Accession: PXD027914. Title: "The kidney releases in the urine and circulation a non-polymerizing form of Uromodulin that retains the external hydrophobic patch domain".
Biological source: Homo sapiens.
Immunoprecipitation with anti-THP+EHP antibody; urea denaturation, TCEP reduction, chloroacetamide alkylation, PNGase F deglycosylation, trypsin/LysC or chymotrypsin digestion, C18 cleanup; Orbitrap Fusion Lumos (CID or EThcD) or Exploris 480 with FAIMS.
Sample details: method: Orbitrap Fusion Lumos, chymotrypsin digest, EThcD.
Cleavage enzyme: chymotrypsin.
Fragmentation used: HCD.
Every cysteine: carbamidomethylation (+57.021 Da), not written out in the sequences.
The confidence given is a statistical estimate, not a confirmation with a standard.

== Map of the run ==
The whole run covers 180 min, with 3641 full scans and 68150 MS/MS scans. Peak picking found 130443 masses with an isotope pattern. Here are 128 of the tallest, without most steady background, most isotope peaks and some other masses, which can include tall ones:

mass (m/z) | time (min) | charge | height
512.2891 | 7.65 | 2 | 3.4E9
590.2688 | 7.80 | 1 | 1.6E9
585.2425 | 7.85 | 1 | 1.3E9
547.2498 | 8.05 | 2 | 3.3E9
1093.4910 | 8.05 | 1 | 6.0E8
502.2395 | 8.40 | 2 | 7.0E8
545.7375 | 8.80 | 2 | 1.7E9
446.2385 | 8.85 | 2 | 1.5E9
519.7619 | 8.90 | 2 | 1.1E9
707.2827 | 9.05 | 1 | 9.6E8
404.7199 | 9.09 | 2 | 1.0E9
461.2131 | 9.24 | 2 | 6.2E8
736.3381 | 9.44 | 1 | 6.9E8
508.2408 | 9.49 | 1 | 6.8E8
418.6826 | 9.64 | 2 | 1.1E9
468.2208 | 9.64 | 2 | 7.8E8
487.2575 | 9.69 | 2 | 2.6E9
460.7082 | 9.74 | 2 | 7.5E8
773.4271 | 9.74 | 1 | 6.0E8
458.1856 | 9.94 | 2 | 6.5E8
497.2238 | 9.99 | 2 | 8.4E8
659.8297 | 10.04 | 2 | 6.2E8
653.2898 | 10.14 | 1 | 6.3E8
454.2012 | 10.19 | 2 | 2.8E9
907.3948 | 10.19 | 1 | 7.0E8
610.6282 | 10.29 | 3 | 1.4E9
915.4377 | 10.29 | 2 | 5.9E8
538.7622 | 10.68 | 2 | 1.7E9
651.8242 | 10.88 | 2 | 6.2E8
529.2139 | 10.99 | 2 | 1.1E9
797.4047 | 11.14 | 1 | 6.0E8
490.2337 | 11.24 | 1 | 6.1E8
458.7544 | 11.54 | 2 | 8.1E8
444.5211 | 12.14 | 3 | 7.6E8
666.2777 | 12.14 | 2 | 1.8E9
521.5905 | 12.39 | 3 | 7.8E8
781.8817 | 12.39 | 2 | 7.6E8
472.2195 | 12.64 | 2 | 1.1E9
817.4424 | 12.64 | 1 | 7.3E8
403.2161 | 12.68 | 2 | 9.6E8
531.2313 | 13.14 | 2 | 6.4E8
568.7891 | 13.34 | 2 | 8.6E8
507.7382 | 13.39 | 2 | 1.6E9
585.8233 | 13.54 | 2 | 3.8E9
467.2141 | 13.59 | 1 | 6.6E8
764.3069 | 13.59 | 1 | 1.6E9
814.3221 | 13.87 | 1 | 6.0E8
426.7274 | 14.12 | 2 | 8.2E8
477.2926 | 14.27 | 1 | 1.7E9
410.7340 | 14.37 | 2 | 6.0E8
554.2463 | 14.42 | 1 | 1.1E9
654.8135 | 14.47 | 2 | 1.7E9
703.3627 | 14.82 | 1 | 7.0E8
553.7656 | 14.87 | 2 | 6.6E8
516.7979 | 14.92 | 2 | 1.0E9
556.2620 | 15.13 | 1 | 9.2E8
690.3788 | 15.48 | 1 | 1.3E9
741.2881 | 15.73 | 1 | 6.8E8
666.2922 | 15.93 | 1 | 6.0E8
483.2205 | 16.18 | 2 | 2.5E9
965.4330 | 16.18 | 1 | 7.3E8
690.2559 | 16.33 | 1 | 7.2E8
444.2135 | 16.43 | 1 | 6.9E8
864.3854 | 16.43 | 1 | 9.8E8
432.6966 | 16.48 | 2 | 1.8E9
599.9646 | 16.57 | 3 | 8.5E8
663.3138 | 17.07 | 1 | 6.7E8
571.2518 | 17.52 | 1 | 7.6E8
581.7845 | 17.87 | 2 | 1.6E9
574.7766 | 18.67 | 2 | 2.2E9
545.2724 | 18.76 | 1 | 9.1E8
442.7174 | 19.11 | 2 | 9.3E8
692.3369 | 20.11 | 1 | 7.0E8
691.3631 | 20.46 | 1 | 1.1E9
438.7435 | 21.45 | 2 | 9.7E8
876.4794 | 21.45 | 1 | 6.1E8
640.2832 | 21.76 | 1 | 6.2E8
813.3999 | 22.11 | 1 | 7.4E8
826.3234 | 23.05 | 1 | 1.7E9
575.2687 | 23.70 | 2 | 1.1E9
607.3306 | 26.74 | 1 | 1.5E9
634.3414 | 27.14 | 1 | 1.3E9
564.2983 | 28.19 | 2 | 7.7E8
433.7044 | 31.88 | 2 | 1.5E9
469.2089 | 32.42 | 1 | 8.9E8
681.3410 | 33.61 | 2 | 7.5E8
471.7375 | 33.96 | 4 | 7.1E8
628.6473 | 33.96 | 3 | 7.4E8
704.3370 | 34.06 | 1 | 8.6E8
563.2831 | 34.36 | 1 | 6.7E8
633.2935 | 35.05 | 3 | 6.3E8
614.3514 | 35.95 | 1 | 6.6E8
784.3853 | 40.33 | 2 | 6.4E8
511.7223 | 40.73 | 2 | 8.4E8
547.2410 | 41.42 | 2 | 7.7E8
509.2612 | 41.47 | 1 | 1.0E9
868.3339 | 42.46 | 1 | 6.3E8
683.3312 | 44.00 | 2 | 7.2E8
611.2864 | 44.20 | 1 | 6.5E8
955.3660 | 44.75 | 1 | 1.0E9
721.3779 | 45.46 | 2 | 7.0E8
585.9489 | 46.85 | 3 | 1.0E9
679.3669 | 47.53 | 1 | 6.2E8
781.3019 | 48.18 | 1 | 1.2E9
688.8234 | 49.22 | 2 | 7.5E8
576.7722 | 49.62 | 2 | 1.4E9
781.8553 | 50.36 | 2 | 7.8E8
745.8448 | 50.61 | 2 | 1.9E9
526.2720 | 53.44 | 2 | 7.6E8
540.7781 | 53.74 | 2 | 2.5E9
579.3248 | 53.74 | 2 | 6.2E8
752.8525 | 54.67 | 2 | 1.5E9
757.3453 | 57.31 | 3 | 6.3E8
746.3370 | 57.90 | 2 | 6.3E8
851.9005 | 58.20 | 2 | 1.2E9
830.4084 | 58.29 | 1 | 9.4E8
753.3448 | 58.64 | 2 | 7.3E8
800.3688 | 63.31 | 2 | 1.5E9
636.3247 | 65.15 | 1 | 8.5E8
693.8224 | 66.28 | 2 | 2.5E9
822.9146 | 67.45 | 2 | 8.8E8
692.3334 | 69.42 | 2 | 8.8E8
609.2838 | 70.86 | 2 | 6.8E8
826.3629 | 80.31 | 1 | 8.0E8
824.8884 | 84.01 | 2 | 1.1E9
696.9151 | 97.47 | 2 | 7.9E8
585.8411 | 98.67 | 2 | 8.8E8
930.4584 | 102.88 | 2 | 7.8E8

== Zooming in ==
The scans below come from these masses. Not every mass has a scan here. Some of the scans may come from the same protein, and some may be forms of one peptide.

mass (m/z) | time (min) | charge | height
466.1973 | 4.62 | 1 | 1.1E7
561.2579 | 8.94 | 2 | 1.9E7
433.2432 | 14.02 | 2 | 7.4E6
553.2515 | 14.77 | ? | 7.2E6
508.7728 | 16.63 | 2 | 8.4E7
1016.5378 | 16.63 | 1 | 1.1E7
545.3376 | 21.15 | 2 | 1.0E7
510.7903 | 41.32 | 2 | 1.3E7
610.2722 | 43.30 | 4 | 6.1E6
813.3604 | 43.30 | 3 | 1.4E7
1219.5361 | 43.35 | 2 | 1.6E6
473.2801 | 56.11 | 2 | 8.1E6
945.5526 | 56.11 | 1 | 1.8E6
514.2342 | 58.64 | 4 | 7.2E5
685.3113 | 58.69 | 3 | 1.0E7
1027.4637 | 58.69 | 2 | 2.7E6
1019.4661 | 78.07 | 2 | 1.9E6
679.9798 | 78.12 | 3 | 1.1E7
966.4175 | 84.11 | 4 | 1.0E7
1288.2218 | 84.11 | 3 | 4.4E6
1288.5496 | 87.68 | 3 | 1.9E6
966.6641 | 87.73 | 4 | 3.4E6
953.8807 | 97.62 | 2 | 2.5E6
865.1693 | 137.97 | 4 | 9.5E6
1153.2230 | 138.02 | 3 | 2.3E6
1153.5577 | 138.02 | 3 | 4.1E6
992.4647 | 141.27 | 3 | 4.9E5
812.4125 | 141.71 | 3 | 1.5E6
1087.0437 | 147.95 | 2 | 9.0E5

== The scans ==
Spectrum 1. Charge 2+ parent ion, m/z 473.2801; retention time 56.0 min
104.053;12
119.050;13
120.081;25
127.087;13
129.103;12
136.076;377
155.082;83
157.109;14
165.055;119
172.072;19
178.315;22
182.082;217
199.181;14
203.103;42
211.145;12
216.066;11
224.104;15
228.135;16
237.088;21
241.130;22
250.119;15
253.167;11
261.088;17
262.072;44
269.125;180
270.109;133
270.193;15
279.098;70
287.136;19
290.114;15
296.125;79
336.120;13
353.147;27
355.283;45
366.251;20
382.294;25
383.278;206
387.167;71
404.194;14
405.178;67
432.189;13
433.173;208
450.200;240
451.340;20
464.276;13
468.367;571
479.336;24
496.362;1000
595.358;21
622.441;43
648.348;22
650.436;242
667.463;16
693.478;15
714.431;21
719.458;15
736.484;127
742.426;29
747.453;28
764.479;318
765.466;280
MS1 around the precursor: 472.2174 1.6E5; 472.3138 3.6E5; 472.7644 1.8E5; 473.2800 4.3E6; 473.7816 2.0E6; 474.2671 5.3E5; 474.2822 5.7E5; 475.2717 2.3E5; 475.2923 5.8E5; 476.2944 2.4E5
Possible sequences:
  RLLIPGNY | confident
Source protein: Carboxypeptidase E (CPE, P16870)
Peak identities: [(127.087, "internal PG-CO"), (136.076, "imm. Y"), (155.082, "internal PG"), (172.072, "internal GN"), (182.082, "y1"), (211.145, "internal IP"), (253.167, "b2-NH3"), (269.125, "internal PGN"), (270.193, "b2"), (279.098, "y2-NH3"), (296.125, "y2"), (336.120, "y3-NH3"), (353.147, "y3"), (355.283, "a3"), (366.251, "b3-NH3"), (383.278, "b3"), (432.189, "y4-H2O"), (433.173, "y4-NH3"), (450.200, "y4"), (464.276, "parent-H2O++"), (468.367, "a4"), (479.336, "b4-NH3"), (496.362, "b4"), (622.441, "a6"), (650.436, "b6"), (736.484, "a7"), (747.453, "b7-NH3"), (764.479, "b7")]

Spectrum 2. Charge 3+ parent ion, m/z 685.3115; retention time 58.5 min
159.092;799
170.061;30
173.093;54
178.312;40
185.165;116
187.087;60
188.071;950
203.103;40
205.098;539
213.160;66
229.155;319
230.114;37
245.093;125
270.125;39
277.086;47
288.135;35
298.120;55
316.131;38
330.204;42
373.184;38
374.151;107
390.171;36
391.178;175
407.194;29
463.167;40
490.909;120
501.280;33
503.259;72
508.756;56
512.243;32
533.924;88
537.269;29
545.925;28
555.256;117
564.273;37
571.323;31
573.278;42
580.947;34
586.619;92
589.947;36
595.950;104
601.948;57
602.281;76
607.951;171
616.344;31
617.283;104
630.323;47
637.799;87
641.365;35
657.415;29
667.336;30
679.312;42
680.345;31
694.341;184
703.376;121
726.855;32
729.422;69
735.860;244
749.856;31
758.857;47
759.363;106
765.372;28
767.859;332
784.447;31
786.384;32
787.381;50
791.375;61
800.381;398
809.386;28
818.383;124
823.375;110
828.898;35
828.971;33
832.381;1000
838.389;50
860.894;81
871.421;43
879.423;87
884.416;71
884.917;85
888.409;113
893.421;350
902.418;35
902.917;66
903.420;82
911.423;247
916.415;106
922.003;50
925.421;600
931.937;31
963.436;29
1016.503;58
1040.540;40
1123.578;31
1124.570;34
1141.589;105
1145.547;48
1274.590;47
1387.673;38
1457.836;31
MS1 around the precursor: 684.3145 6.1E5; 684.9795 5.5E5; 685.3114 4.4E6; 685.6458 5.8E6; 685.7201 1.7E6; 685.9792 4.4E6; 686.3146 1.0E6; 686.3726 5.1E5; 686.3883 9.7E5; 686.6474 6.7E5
Possible sequences:
  SERKEEEKEELM(ox)EWW | confident
Source protein: Carboxypeptidase E (CPE, P16870)
Peak identities: [(159.092, "imm. W"), (187.087, "y1-H2O"), (205.098, "y1"), (277.086, "internal M(ox)E"), (288.135, "internal EW-CO"), (298.120, "internal EW-H2O"), (316.131, "internal EW"), (373.184, "b3"), (390.171, "internal ELM(ox)"), (391.178, "y2"), (463.167, "internal M(ox)EW"), (501.280, "b4"), (508.756, "b8++"), (564.273, "b9-H2O++"), (573.278, "b9++"), (630.323, "b5"), (637.799, "b10++"), (679.312, "parent-H2O+++"), (694.341, "b11++"), (758.857, "b12-H2O++"), (759.363, "b6"), (767.859, "b12++"), (823.375, "b13-H2O++"), (832.381, "b13++"), (888.409, "b7"), (916.415, "b14-H2O++"), (925.421, "b14++"), (1016.503, "b8"), (1145.547, "b9"), (1274.590, "b10"), (1387.673, "b11")]

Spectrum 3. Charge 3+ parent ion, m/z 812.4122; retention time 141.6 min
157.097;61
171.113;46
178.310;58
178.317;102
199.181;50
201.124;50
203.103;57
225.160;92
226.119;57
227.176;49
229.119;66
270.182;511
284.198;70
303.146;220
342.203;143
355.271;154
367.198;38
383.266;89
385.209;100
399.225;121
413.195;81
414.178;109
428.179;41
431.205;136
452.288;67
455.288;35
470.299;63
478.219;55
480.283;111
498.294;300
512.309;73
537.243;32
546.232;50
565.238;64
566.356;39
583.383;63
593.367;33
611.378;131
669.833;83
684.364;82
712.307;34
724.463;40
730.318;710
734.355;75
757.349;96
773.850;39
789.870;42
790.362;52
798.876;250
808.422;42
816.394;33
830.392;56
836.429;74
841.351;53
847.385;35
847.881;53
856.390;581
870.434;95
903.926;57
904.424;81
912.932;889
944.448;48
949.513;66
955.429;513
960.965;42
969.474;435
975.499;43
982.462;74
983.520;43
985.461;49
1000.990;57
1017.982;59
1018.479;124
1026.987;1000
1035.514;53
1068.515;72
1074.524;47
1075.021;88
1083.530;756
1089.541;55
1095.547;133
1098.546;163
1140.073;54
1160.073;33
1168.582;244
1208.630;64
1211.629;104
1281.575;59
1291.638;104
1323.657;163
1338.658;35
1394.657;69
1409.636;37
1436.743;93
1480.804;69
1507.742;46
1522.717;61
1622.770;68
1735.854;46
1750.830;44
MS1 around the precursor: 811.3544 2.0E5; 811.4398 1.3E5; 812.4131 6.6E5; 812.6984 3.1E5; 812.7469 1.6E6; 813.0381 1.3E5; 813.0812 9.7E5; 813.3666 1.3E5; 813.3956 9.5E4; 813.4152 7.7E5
Possible sequences:
  VGILDILDEENRLPQPSDQHF | confident
Source protein: Unconventional myosin-VI (MYO6, Q9UM54)
Peak identities: [(157.097, "b2"), (171.113, "internal GI"), (199.181, "internal IL-CO"), (201.124, "internal LD-CO"), (226.119, "internal PQ"), (227.176, "internal IL"), (229.119, "internal LD"), (270.182, "b3"), (284.198, "internal GIL"), (303.146, "y2"), (342.203, "internal ILD"), (355.271, "a4"), (383.266, "b4"), (399.225, "internal GILD"), (413.195, "y3-H2O"), (414.178, "y3-NH3"), (428.179, "internal QPSD"), (431.205, "y3"), (455.288, "internal ILDI"), (470.299, "a5"), (478.219, "y8++"), (480.283, "b5-H2O"), (498.294, "b5"), (546.232, "y4"), (565.238, "internal PSDQH"), (583.383, "a6"), (593.367, "b6-H2O"), (611.378, "b6"), (669.833, "y11++"), (684.364, "b12++"), (712.307, "y6-H2O"), (724.463, "b7"), (730.318, "y6"), (734.355, "y12++"), (789.870, "y13-H2O++"), (790.362, "y13-NH3++"), (798.876, "y13++"), (841.351, "y7-NH3"), (847.385, "y14-H2O++"), (847.881, "y14-NH3++"), (856.390, "y14++"), (903.926, "y15-H2O++"), (904.424, "y15-NH3++"), (912.932, "y15++"), (955.429, "y8"), (960.965, "y16-NH3++"), (969.474, "y16++"), (1017.982, "y17-H2O++"), (1018.479, "y17-NH3++"), (1026.987, "y17++"), (1068.515, "y9"), (1074.524, "y18-H2O++"), (1075.021, "y18-NH3++"), (1083.530, "y18++"), (1140.073, "y19++"), (1160.073, "y20-NH3++"), (1168.582, "y20++"), (1211.629, "b11"), (1338.658, "y11"), (1480.804, "b13")]

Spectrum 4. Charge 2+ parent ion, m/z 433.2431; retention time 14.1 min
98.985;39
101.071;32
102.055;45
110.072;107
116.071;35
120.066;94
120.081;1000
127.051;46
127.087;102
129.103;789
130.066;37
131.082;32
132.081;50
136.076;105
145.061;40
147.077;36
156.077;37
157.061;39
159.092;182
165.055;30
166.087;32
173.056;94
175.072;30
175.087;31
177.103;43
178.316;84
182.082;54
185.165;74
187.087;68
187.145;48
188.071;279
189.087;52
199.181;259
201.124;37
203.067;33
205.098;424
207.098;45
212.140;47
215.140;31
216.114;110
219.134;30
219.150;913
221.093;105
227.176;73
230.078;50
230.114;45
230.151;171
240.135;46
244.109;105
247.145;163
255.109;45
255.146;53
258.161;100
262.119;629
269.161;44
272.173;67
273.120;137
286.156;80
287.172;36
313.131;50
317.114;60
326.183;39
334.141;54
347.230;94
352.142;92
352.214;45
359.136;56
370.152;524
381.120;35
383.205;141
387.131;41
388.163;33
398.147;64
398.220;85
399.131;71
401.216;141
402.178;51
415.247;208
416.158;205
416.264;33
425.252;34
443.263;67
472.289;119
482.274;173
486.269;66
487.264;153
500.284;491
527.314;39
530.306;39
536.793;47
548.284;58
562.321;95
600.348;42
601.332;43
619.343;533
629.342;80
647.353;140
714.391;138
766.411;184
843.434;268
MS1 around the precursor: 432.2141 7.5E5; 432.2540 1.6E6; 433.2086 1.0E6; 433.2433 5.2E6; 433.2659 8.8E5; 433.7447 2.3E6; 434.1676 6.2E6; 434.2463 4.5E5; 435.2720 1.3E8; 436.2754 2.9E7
Possible sequences:
  VFGGGTKVT | confident
Peak identities: [(102.055, "y1-H2O"), (120.066, "y1"), (120.081, "imm. F"), (201.124, "y2-H2O"), (219.134, "y2"), (219.150, "a2"), (247.145, "b2"), (262.119, "internal FGG"), (269.161, "internal GTK-H2O"), (273.120, "internal GGGT"), (286.156, "b3-H2O"), (287.172, "internal GTK"), (347.230, "y3"), (562.321, "y6"), (601.332, "y7-H2O"), (619.343, "y7"), (629.342, "b7-H2O"), (647.353, "b7"), (766.411, "y8")]

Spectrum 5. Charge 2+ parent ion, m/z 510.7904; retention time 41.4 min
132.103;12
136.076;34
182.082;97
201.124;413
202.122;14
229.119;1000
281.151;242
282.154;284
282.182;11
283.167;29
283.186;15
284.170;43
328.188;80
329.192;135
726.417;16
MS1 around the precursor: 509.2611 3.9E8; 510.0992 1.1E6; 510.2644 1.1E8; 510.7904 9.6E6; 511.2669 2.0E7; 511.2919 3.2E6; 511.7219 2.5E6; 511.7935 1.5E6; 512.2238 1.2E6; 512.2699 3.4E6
Possible sequences:
  KLTASAPGYL | tentative
Source protein: Carboxypeptidase E (CPE, P16870), if the peptide is right
Peak identities: [(132.103, "y1"), (136.076, "imm. Y"), (726.417, "b8")]

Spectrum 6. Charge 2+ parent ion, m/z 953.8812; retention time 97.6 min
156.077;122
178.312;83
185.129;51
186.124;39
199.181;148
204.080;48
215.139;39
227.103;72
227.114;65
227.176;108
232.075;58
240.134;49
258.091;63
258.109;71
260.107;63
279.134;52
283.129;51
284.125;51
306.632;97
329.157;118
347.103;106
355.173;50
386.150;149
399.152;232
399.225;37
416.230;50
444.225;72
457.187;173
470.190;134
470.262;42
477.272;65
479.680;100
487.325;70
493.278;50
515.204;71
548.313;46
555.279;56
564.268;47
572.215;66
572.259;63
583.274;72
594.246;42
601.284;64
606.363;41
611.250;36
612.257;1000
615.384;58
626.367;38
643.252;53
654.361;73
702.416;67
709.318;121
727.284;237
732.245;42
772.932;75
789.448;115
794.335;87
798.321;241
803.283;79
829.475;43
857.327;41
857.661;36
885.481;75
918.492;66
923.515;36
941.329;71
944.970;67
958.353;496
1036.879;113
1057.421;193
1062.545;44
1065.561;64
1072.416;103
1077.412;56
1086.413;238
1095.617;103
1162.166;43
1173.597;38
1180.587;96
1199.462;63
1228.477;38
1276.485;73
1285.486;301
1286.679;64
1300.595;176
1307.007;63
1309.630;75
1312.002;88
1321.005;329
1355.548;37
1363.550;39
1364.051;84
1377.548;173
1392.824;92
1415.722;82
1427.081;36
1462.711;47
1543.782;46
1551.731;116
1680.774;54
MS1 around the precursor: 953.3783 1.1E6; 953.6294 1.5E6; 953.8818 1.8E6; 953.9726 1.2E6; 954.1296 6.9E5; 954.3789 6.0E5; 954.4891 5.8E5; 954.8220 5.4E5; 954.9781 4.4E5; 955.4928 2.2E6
Possible sequences: no reliable match

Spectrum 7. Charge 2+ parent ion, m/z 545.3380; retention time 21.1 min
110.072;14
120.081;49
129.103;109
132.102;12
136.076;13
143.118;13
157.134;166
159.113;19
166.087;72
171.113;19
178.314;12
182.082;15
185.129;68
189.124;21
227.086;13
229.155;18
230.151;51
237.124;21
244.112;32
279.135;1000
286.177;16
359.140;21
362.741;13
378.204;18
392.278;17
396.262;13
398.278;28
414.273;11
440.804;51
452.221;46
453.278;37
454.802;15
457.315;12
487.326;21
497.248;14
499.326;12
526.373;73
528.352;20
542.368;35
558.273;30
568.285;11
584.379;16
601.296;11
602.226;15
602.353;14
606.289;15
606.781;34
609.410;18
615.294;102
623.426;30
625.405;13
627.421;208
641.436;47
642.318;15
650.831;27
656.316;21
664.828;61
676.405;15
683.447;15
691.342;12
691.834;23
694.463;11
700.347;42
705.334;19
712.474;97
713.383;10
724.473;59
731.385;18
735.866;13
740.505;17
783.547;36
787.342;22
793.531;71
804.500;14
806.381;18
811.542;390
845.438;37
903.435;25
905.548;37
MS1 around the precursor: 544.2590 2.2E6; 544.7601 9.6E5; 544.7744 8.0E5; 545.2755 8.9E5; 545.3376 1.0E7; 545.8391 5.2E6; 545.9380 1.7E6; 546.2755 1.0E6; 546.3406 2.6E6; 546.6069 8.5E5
Possible sequences:
  AITKKVAVPY | confident
Source protein: Carboxypeptidase E (CPE, P16870)
Peak identities: [(136.076, "imm. Y"), (143.118, "internal VA-CO"), (157.134, "a2"), (171.113, "internal VA"), (182.082, "y1"), (185.129, "b2"), (230.151, "internal TK"), (279.135, "y2"), (286.177, "b3"), (378.204, "y3"), (396.262, "b4-H2O"), (398.278, "internal KVAV"), (414.273, "b4"), (453.278, "y8++"), (454.802, "b9++"), (457.315, "internal TKKV"), (542.368, "b5"), (623.426, "b6-H2O"), (641.436, "b6"), (676.405, "y6"), (694.463, "b7-H2O"), (712.474, "b7"), (783.547, "a8"), (793.531, "b8-H2O"), (804.500, "y7"), (811.542, "b8"), (905.548, "y8")]

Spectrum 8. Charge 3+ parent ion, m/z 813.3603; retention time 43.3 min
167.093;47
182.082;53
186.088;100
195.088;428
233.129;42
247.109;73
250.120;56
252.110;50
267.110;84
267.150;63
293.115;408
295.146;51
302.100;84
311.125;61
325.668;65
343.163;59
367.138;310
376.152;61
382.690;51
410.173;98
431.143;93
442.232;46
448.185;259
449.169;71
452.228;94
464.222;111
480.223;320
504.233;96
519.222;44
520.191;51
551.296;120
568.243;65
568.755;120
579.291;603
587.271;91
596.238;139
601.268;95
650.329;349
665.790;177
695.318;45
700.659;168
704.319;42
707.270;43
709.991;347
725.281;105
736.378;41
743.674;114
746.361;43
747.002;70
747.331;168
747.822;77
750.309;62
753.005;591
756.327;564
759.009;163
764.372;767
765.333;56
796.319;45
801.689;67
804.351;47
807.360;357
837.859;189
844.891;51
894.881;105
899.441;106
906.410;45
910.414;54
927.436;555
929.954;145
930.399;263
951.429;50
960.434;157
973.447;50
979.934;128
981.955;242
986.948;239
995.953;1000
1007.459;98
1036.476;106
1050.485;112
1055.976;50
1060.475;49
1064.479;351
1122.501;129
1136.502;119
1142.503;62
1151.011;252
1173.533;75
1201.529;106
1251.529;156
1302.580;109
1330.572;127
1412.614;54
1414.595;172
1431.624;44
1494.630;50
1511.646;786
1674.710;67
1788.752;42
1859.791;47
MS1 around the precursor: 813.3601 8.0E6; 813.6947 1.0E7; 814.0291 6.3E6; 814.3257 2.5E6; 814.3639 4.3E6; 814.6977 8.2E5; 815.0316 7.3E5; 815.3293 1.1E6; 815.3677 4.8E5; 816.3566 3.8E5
Possible sequences:
  HGGDLVANYPYDETRSGSAHEY | confident
Source protein: Carboxypeptidase E (CPE, P16870)
Peak identities: [(167.093, "a2"), (182.082, "y1"), (186.088, "internal AN"), (195.088, "b2"), (252.110, "b3"), (267.110, "internal HE"), (293.115, "y2-H2O"), (311.125, "y2"), (325.668, "b7++"), (343.163, "internal GGDL"), (367.138, "b4"), (376.152, "internal PYD"), (382.690, "b8++"), (448.185, "y3"), (452.228, "a5"), (464.222, "b9++"), (480.223, "b5"), (504.233, "y9++"), (519.222, "y4"), (551.296, "a6"), (568.755, "y10++"), (579.291, "b6"), (650.329, "b7"), (736.378, "a8"), (746.361, "b8-H2O"), (750.309, "y7"), (756.327, "y13++"), (764.372, "b8"), (807.360, "parent-H2O+++"), (837.859, "y14++"), (844.891, "b15++"), (894.881, "y15++"), (899.441, "a9"), (906.410, "y8"), (910.414, "b9-NH3"), (927.436, "b9"), (930.399, "y16++"), (951.429, "b18-H2O++"), (960.434, "b18++"), (979.934, "y17++"), (986.948, "b19-H2O++"), (995.953, "b19++"), (1007.459, "y9"), (1036.476, "y18++"), (1055.976, "b20-NH3++"), (1064.479, "b20++"), (1122.501, "y20++"), (1136.502, "y10"), (1142.503, "y21-NH3++"), (1151.011, "y21++"), (1251.529, "y11"), (1302.580, "b12"), (1414.595, "y12"), (1431.624, "b13"), (1494.630, "y13-NH3"), (1511.646, "y13"), (1674.710, "y14"), (1788.752, "y15"), (1859.791, "y16")]

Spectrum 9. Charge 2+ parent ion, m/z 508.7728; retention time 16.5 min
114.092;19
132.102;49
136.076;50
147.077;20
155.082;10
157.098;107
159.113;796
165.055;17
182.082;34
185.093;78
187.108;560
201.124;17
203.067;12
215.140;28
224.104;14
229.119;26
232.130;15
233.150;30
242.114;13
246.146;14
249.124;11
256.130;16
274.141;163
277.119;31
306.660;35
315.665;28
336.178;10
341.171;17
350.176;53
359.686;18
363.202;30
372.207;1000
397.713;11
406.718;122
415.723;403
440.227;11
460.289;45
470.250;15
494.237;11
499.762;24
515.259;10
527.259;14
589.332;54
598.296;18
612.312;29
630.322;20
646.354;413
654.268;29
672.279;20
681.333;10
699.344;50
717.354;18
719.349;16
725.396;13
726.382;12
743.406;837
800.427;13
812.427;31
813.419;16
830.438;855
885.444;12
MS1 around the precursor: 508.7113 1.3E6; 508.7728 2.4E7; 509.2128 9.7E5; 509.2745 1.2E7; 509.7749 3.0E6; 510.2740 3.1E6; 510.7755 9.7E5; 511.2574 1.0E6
Possible sequences:
  SVSPGERATL | confident
Source protein: Immunoglobulin kappa variable 3-15 (IGKV3-15, P01624) (or a close relative)
Peak identities: [(114.092, "y1-H2O"), (132.102, "y1"), (155.082, "internal PG"), (157.098, "internal SP-CO"), (159.113, "a2"), (185.093, "internal SP"), (187.108, "b2"), (215.140, "y2-H2O"), (224.104, "internal SPG-H2O"), (233.150, "y2"), (242.114, "internal SPG"), (246.146, "a3"), (256.130, "b3-H2O"), (274.141, "b3"), (363.202, "y7-H2O++"), (372.207, "y7++"), (406.718, "y8-H2O++"), (415.723, "y8++"), (440.227, "internal PGER"), (460.289, "y4"), (589.332, "y5"), (612.312, "internal PGERAT"), (646.354, "y6"), (725.396, "y7-H2O"), (726.382, "y7-NH3"), (743.406, "y7"), (812.427, "y8-H2O"), (813.419, "y8-NH3"), (830.438, "y8"), (885.444, "b9")]

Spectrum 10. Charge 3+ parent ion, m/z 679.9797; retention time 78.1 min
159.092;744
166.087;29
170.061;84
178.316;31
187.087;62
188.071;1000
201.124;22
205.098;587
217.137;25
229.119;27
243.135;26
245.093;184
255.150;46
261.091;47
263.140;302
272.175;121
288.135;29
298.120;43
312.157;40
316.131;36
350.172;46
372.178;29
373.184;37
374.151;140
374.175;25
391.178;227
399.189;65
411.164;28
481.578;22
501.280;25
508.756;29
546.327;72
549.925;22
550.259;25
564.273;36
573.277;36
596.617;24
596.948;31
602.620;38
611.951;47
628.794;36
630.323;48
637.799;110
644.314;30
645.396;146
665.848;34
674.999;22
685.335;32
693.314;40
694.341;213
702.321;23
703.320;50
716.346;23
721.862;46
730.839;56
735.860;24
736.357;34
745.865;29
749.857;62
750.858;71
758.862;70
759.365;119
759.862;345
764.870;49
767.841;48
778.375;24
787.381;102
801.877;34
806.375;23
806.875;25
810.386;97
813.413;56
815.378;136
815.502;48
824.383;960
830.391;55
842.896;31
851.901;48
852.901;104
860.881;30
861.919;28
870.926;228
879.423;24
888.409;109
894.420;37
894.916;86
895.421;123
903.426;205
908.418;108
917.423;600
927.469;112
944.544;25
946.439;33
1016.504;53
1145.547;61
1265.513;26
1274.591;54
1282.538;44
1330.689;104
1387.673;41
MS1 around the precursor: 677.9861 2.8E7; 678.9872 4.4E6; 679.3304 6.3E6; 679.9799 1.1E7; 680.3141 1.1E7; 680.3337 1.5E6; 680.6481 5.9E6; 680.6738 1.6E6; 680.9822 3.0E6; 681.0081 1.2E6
Compared with scan 2, the neutral mass is about 16.00 Da lighter. Shared peaks include that scan's b9, b9++, b10, b10++, b11, b11++, y1 and y2. Moved by the same mass, divided by the ion's charge: that scan's b12++ to 759.862, b13++ to 824.383, b14++ to 917.423.
Possible sequences:
  SERKEEEKEELMEWW | confident
Source protein: Carboxypeptidase E (CPE, P16870)
Peak identities: [(159.092, "imm. W"), (187.087, "y1-H2O"), (205.098, "y1"), (243.135, "internal EL"), (261.091, "internal ME"), (288.135, "internal EW-CO"), (298.120, "internal EW-H2O"), (316.131, "internal EW"), (372.178, "internal EEL"), (373.184, "b3"), (374.175, "internal ELM"), (391.178, "y2"), (501.280, "b4"), (508.756, "b8++"), (564.273, "b9-H2O++"), (573.277, "b9++"), (628.794, "b10-H2O++"), (630.323, "b5"), (637.799, "b10++"), (685.335, "b11-H2O++"), (694.341, "b11++"), (750.858, "b12-H2O++"), (759.365, "b6"), (759.862, "b12++"), (815.378, "b13-H2O++"), (824.383, "b13++"), (888.409, "b7"), (908.418, "b14-H2O++"), (917.423, "b14++"), (1016.504, "b8"), (1145.547, "b9"), (1274.591, "b10"), (1387.673, "b11")]

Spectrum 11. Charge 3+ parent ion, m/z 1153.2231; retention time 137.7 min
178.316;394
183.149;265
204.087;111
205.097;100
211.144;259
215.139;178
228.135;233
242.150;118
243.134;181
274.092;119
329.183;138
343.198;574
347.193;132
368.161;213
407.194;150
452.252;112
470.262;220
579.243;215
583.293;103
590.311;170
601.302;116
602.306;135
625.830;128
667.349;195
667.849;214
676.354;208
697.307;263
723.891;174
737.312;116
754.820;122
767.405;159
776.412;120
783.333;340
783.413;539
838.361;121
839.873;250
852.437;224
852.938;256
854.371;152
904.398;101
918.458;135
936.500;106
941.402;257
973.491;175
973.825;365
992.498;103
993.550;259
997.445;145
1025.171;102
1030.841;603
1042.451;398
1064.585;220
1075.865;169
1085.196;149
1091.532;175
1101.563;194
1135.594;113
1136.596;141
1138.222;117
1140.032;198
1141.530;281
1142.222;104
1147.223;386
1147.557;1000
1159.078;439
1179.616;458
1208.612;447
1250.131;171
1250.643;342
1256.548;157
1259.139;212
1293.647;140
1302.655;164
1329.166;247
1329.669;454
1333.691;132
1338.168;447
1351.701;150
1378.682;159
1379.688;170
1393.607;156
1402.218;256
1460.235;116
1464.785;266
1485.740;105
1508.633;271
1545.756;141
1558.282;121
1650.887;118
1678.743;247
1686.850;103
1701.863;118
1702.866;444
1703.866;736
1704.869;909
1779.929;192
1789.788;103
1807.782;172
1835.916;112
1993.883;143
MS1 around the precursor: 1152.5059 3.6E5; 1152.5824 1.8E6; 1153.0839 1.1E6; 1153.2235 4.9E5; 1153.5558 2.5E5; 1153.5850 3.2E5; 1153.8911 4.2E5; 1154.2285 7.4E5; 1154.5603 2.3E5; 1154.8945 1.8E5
Possible sequences:
  VRDLQGNPIAN(deam)ATISVEGIDHDVTSAKDGDYW | confident
Source protein: Carboxypeptidase E (CPE, P16870)
Peak identities: [(183.149, "internal PI-CO"), (205.097, "y1"), (211.144, "internal PI"), (215.139, "internal TI"), (242.150, "internal LQ"), (368.161, "y2"), (590.311, "b11++"), (625.830, "b12++"), (667.349, "b13-H2O++"), (667.849, "b13-H2O++ M+1"), (676.354, "b13++"), (697.307, "y12++"), (723.891, "b14-H2O++"), (754.820, "y13++"), (767.405, "b15-H2O++"), (776.412, "b15++"), (783.333, "y6"), (783.413, "b7"), (839.873, "y15++"), (854.371, "y7"), (904.398, "y16++"), (941.402, "y8"), (993.550, "b9"), (997.445, "y18++"), (1042.451, "y9"), (1064.585, "b10"), (1101.563, "b21++"), (1140.032, "y21++"), (1141.530, "y10"), (1147.223, "parent-H2O+++"), (1147.557, "parent-NH3+++"), (1159.078, "b22++"), (1179.616, "b11"), (1208.612, "b23++"), (1250.131, "b24-H2O++"), (1250.643, "b12"), (1256.548, "y11"), (1259.139, "b24++"), (1293.647, "b25-H2O++"), (1302.655, "b25++"), (1329.166, "b26-H2O++"), (1329.669, "b26-NH3++"), (1333.691, "b13-H2O"), (1338.168, "b26++"), (1351.701, "b13"), (1393.607, "y12"), (1402.218, "b27++"), (1464.785, "b14"), (1508.633, "y13"), (1545.756, "b30++"), (1650.887, "b16"), (1678.743, "y15"), (1779.929, "b17"), (1807.782, "y16"), (1993.883, "y18")]

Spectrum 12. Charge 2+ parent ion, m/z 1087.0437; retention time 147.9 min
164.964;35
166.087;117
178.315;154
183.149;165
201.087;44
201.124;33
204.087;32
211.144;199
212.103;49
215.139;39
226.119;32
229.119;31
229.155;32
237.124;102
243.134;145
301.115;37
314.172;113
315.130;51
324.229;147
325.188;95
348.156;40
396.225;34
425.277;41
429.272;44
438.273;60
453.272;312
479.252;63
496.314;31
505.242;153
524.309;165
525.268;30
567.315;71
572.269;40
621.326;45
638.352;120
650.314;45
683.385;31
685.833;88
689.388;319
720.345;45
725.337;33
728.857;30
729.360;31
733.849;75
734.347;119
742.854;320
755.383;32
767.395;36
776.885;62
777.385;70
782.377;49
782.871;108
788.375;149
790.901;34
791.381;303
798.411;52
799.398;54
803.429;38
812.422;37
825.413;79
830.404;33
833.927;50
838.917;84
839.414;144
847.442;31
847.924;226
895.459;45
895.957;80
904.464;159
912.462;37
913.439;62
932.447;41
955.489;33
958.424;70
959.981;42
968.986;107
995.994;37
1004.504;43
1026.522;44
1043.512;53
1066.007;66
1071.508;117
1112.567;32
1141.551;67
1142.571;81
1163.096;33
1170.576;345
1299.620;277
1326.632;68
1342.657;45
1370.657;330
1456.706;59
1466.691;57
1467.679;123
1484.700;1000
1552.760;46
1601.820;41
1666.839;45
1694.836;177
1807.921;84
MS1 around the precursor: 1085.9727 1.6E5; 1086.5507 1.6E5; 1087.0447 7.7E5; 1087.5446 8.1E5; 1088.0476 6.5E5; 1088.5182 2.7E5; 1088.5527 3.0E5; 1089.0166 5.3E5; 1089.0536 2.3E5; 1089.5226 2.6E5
Possible sequences:
  GTGQDIDDRIVEANPLLEAF | confident
Source protein: Unconventional myosin-VI (MYO6, Q9UM54)
Peak identities: [(166.087, "y1"), (183.149, "internal PL-CO"), (201.087, "internal EA"), (201.124, "internal DI-CO"), (211.144, "internal PL"), (212.103, "internal NP"), (215.139, "internal LE-CO"), (229.119, "internal DI"), (237.124, "y2"), (243.134, "internal LE"), (301.115, "internal GQD"), (314.172, "internal LEA"), (315.130, "internal EAN"), (324.229, "internal PLL"), (325.188, "internal NPL"), (348.156, "y3-H2O"), (396.225, "internal ANPL"), (438.273, "internal NPLL"), (453.272, "internal PLLE"), (479.252, "y4"), (524.309, "internal PLLEA"), (572.269, "b6"), (650.314, "b12++"), (685.833, "b13++"), (689.388, "y6"), (733.849, "b14-H2O++"), (734.347, "b14-NH3++"), (742.854, "b14++"), (782.377, "b15-H2O++"), (782.871, "b15-NH3++"), (791.381, "b15++"), (803.429, "y7"), (838.917, "b16-H2O++"), (839.414, "b16-NH3++"), (847.924, "b16++"), (895.459, "b17-H2O++"), (895.957, "b17-NH3++"), (904.464, "b17++"), (958.424, "b9"), (959.981, "b18-H2O++"), (968.986, "b18++"), (995.994, "b19-NH3++"), (1004.504, "b19++"), (1043.512, "a10"), (1071.508, "b10"), (1170.576, "b11"), (1299.620, "b12"), (1342.657, "a13"), (1370.657, "b13"), (1456.706, "a14"), (1466.691, "b14-H2O"), (1467.679, "b14-NH3"), (1484.700, "b14"), (1601.820, "y14"), (1666.839, "a16"), (1694.836, "b16"), (1807.921, "b17")]

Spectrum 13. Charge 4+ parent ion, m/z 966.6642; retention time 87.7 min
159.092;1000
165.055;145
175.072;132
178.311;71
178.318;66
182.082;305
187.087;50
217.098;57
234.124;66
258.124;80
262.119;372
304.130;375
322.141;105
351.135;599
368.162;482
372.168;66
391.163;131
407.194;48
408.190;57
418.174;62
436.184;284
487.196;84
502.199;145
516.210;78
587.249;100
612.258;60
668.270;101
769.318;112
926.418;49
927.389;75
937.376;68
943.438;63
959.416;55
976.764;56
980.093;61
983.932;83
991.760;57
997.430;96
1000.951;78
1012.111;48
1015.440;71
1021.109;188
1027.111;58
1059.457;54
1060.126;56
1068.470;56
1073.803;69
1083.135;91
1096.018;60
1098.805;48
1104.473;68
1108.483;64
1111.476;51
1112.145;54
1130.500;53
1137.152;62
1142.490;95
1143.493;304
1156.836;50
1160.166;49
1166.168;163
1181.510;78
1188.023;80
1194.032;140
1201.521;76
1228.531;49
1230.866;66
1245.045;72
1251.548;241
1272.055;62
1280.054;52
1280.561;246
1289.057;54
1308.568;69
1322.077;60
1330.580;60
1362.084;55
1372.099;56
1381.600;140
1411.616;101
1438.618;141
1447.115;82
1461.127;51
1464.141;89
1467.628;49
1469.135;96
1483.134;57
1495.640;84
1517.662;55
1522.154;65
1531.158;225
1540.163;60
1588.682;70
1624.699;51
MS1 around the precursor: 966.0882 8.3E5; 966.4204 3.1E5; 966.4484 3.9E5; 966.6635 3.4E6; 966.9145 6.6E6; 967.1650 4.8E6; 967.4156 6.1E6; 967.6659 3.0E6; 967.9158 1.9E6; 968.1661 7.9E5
Possible sequences:
  SSFNPAMSDPNRPPCRKNDDDSSFVDGTTN(deam)GGAWY | fairly confident
Source protein: Carboxypeptidase E (CPE, P16870)
Peak identities: [(159.092, "imm. W"), (175.072, "b2"), (182.082, "y1"), (234.124, "internal FN-CO"), (258.124, "internal AW"), (262.119, "internal FN"), (304.130, "b3-H2O"), (322.141, "b3"), (368.162, "y2"), (372.168, "internal GGAW"), (408.190, "a4"), (418.174, "b4-H2O"), (436.184, "b4"), (502.199, "internal PAMSD"), (516.210, "b5-NH3"), (587.249, "b6-NH3"), (668.270, "y6"), (769.318, "y7"), (927.389, "y9"), (937.376, "b9"), (1104.473, "b30+++"), (1142.490, "b32+++"), (1143.493, "y31+++"), (1166.168, "b33+++"), (1181.510, "y32+++"), (1201.521, "b21++"), (1245.045, "b22++"), (1362.084, "b24++"), (1411.616, "b25++"), (1464.141, "y26++"), (1469.135, "b26++")]

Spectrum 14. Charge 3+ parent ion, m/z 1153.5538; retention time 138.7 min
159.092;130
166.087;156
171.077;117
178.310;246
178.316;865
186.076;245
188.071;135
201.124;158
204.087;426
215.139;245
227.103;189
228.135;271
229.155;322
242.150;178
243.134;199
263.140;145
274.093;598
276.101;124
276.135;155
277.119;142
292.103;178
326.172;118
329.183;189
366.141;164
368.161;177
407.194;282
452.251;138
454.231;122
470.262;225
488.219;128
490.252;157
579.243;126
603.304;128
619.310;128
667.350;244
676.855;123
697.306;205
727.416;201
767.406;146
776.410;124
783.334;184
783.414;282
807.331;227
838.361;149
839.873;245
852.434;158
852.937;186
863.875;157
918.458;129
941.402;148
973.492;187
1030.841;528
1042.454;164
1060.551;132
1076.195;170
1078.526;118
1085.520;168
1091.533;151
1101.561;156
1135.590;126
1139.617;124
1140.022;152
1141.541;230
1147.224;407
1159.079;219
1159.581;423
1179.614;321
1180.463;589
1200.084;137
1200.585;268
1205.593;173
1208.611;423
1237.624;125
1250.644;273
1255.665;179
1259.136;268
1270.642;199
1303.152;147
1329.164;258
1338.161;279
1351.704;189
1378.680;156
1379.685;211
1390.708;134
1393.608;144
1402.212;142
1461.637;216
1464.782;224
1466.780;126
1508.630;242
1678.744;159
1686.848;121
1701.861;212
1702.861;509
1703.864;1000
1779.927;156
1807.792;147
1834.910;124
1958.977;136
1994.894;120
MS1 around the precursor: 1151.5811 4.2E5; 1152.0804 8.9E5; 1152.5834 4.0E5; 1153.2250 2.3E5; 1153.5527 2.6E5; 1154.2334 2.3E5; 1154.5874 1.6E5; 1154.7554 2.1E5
Possible sequences:
  VRDLQGNPIAN(deam)ATISVEGIDHDVTSAKDGDYW with an M+1 precursor | fairly confident
Source protein: Carboxypeptidase E (CPE, P16870)
Peak identities: [(159.092, "imm. W"), (368.161, "y2"), (667.350, "b13-H2O++"), (697.306, "y12++"), (767.406, "b15-H2O++"), (776.410, "b15++"), (783.334, "y6"), (783.414, "b7"), (839.873, "y15++"), (941.402, "y8"), (1042.454, "y9"), (1101.561, "b21++"), (1140.022, "y21++"), (1147.224, "parent-H2O+++"), (1159.079, "b22++"), (1159.581, "b22++ M+1"), (1179.614, "b11"), (1200.084, "b23-NH3++"), (1200.585, "b23-NH3++ M+1"), (1208.611, "b23++"), (1250.644, "b12"), (1259.136, "b24++"), (1329.164, "b26-H2O++"), (1338.161, "b26++"), (1351.704, "b13"), (1393.608, "y12"), (1402.212, "b27++"), (1464.782, "b14"), (1508.630, "y13"), (1678.744, "y15"), (1779.927, "b17"), (1807.792, "y16")]

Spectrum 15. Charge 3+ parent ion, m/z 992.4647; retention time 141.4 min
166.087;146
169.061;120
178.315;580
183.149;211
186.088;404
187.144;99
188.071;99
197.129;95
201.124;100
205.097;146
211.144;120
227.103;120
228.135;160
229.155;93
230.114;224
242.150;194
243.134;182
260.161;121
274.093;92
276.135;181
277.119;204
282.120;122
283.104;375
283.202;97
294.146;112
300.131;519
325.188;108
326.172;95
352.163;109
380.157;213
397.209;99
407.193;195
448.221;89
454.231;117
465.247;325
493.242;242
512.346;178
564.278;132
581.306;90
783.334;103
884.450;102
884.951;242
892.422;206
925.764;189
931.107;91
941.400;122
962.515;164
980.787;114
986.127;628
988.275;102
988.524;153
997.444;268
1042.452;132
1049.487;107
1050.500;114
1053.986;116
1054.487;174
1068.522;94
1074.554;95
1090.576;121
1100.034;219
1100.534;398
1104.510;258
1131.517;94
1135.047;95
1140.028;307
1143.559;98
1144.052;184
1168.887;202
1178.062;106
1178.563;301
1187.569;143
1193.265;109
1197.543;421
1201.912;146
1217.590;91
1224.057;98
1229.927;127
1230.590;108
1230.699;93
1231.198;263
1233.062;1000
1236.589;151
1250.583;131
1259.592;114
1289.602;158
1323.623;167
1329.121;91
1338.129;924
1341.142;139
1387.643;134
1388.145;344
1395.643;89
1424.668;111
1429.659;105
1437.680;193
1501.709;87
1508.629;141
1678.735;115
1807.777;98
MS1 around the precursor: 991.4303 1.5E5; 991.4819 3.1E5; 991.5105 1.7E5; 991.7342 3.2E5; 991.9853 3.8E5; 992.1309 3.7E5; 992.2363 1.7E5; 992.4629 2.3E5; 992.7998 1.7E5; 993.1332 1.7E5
Possible sequences:
  QGNPIAN(deam)ATISVEGIDHDVTSAKDGDYW with an M+1 precursor | fairly confident
Source protein: Carboxypeptidase E (CPE, P16870)
Peak identities: [(169.061, "b2-NH3"), (183.149, "internal PI-CO"), (186.088, "b2"), (201.124, "internal IS"), (205.097, "y1"), (211.144, "internal PI"), (282.120, "b3-H2O"), (283.104, "b3-NH3"), (300.131, "b3"), (325.188, "internal NPI"), (352.163, "internal HDV"), (380.157, "b4-NH3"), (397.209, "internal PIAN(deam)"), (493.242, "b5-NH3"), (564.278, "b6-NH3"), (581.306, "b6"), (783.334, "y6"), (892.422, "y25+++"), (941.400, "y8"), (986.127, "parent-H2O+++"), (997.444, "y18++"), (1042.452, "y9"), (1053.986, "y19++"), (1054.487, "y19++ M+1"), (1104.510, "y20++"), (1131.517, "y21-NH3++"), (1140.028, "y21++"), (1197.543, "y22++"), (1224.057, "y23-H2O++"), (1233.062, "y23++"), (1289.602, "y24++"), (1329.121, "y25-H2O++"), (1338.129, "y25++"), (1508.629, "y13"), (1678.735, "y15"), (1807.777, "y16")]

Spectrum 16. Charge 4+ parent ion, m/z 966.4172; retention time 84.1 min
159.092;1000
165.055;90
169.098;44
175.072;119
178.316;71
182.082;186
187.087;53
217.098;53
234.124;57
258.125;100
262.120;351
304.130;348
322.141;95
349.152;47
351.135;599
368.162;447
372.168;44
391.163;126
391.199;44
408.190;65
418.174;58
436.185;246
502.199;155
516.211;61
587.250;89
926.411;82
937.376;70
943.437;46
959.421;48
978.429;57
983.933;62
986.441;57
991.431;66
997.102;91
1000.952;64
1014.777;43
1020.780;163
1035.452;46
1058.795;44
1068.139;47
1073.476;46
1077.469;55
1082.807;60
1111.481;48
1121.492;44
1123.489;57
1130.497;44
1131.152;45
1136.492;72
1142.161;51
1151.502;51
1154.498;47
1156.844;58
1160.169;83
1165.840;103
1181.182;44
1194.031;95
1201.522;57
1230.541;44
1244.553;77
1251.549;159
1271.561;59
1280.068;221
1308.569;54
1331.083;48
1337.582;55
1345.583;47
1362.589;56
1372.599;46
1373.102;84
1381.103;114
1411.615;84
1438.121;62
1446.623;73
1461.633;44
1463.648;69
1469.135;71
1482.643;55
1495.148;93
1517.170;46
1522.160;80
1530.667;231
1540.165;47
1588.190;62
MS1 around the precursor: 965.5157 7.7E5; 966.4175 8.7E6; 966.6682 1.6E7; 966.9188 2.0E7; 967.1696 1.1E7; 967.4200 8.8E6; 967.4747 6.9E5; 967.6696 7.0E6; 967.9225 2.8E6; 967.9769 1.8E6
Compared with scan 13, the neutral mass is about 0.99 Da lighter. The peaks in common include that scan's b3, b4, b9, b21++, b25++, b26++, y1 and y2. Shifted by that mass, divided by the ion's charge: scan 13's b32+++ to 1142.161, b33+++ to 1165.840, y9 to 926.411, y26++ to 1463.648, y32+++ to 1181.182.
Possible sequences:
  SSFNPAMSDPNRPPCRKNDDDSSFVDGTTNGGAWY | fairly confident
Source protein: Carboxypeptidase E (CPE, P16870)
Peak identities: [(159.092, "imm. W"), (169.098, "internal PA"), (175.072, "b2"), (182.082, "y1"), (234.124, "internal FN-CO"), (258.125, "internal AW"), (262.120, "internal FN"), (304.130, "b3-H2O"), (322.141, "b3"), (349.152, "internal SFN"), (368.162, "y2"), (372.168, "internal GGAW"), (408.190, "a4"), (418.174, "b4-H2O"), (436.185, "b4"), (502.199, "internal PAMSD"), (516.211, "b5-NH3"), (587.250, "b6-NH3"), (926.411, "y9"), (937.376, "b9"), (1142.161, "b32+++"), (1165.840, "b33+++"), (1181.182, "y32+++"), (1201.522, "b21++"), (1411.615, "b25++"), (1461.633, "y14"), (1463.648, "y26++"), (1469.135, "b26++")]

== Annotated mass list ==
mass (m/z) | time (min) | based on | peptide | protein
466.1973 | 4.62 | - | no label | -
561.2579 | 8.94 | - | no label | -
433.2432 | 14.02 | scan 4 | VFGGGTKVT | -
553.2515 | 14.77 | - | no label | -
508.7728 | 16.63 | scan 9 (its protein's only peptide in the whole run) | SVSPGERATL | IGKV3-15 (or a close relative) (rests on one peptide)
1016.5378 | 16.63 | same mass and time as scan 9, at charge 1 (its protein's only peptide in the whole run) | SVSPGERATL | IGKV3-15 (or a close relative) (rests on one peptide)
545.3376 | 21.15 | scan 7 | AITKKVAVPY | CPE
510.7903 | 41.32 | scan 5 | KLTASAPGYL (uncertain) | CPE, if the peptide is right
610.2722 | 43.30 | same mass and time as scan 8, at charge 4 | HGGDLVANYPYDETRSGSAHEY | CPE
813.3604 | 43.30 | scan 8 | HGGDLVANYPYDETRSGSAHEY | CPE
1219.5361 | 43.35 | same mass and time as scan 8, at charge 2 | HGGDLVANYPYDETRSGSAHEY | CPE
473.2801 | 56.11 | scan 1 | RLLIPGNY | CPE
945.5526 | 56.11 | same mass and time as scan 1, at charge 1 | RLLIPGNY | CPE
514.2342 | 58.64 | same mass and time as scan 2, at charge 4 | SERKEEEKEELM(ox)EWW | CPE
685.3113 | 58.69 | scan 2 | SERKEEEKEELM(ox)EWW | CPE
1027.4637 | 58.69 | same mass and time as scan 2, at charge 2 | SERKEEEKEELM(ox)EWW | CPE
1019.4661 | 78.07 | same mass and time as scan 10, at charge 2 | SERKEEEKEELMEWW | CPE
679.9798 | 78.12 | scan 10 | SERKEEEKEELMEWW | CPE
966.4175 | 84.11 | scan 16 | SSFNPAMSDPNRPPCRKNDDDSSFVDGTTNGGAWY | CPE
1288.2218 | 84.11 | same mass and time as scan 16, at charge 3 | SSFNPAMSDPNRPPCRKNDDDSSFVDGTTNGGAWY | CPE
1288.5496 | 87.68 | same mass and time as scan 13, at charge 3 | SSFNPAMSDPNRPPCRKNDDDSSFVDGTTN(deam)GGAWY | CPE
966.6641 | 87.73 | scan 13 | SSFNPAMSDPNRPPCRKNDDDSSFVDGTTN(deam)GGAWY | CPE
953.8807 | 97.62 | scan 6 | no label | -
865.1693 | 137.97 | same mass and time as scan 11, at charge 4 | VRDLQGNPIAN(deam)ATISVEGIDHDVTSAKDGDYW | CPE
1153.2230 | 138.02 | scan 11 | VRDLQGNPIAN(deam)ATISVEGIDHDVTSAKDGDYW | CPE
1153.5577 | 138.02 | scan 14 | VRDLQGNPIAN(deam)ATISVEGIDHDVTSAKDGDYW with an M+1 precursor | CPE
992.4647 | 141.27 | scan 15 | QGNPIAN(deam)ATISVEGIDHDVTSAKDGDYW with an M+1 precursor | CPE
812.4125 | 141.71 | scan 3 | VGILDILDEENRLPQPSDQHF | MYO6
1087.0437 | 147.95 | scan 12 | GTGQDIDDRIVEANPLLEAF | MYO6

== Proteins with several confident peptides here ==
- Scans 1, 2, 7, 8, 10, 11, 13, 14, 15 and 16: 7 peptides of Carboxypeptidase E (CPE, P16870). These scans cover residues 248-269, 286-320, 380-419, 430-439 and 453-467 of its 476 residues. Scan 5 may belong here too.
- Scans 3 and 12: 2 peptides of Unconventional myosin-VI (MYO6, Q9UM54). These scans cover residues 173-192 and 523-543 of its 1294 residues.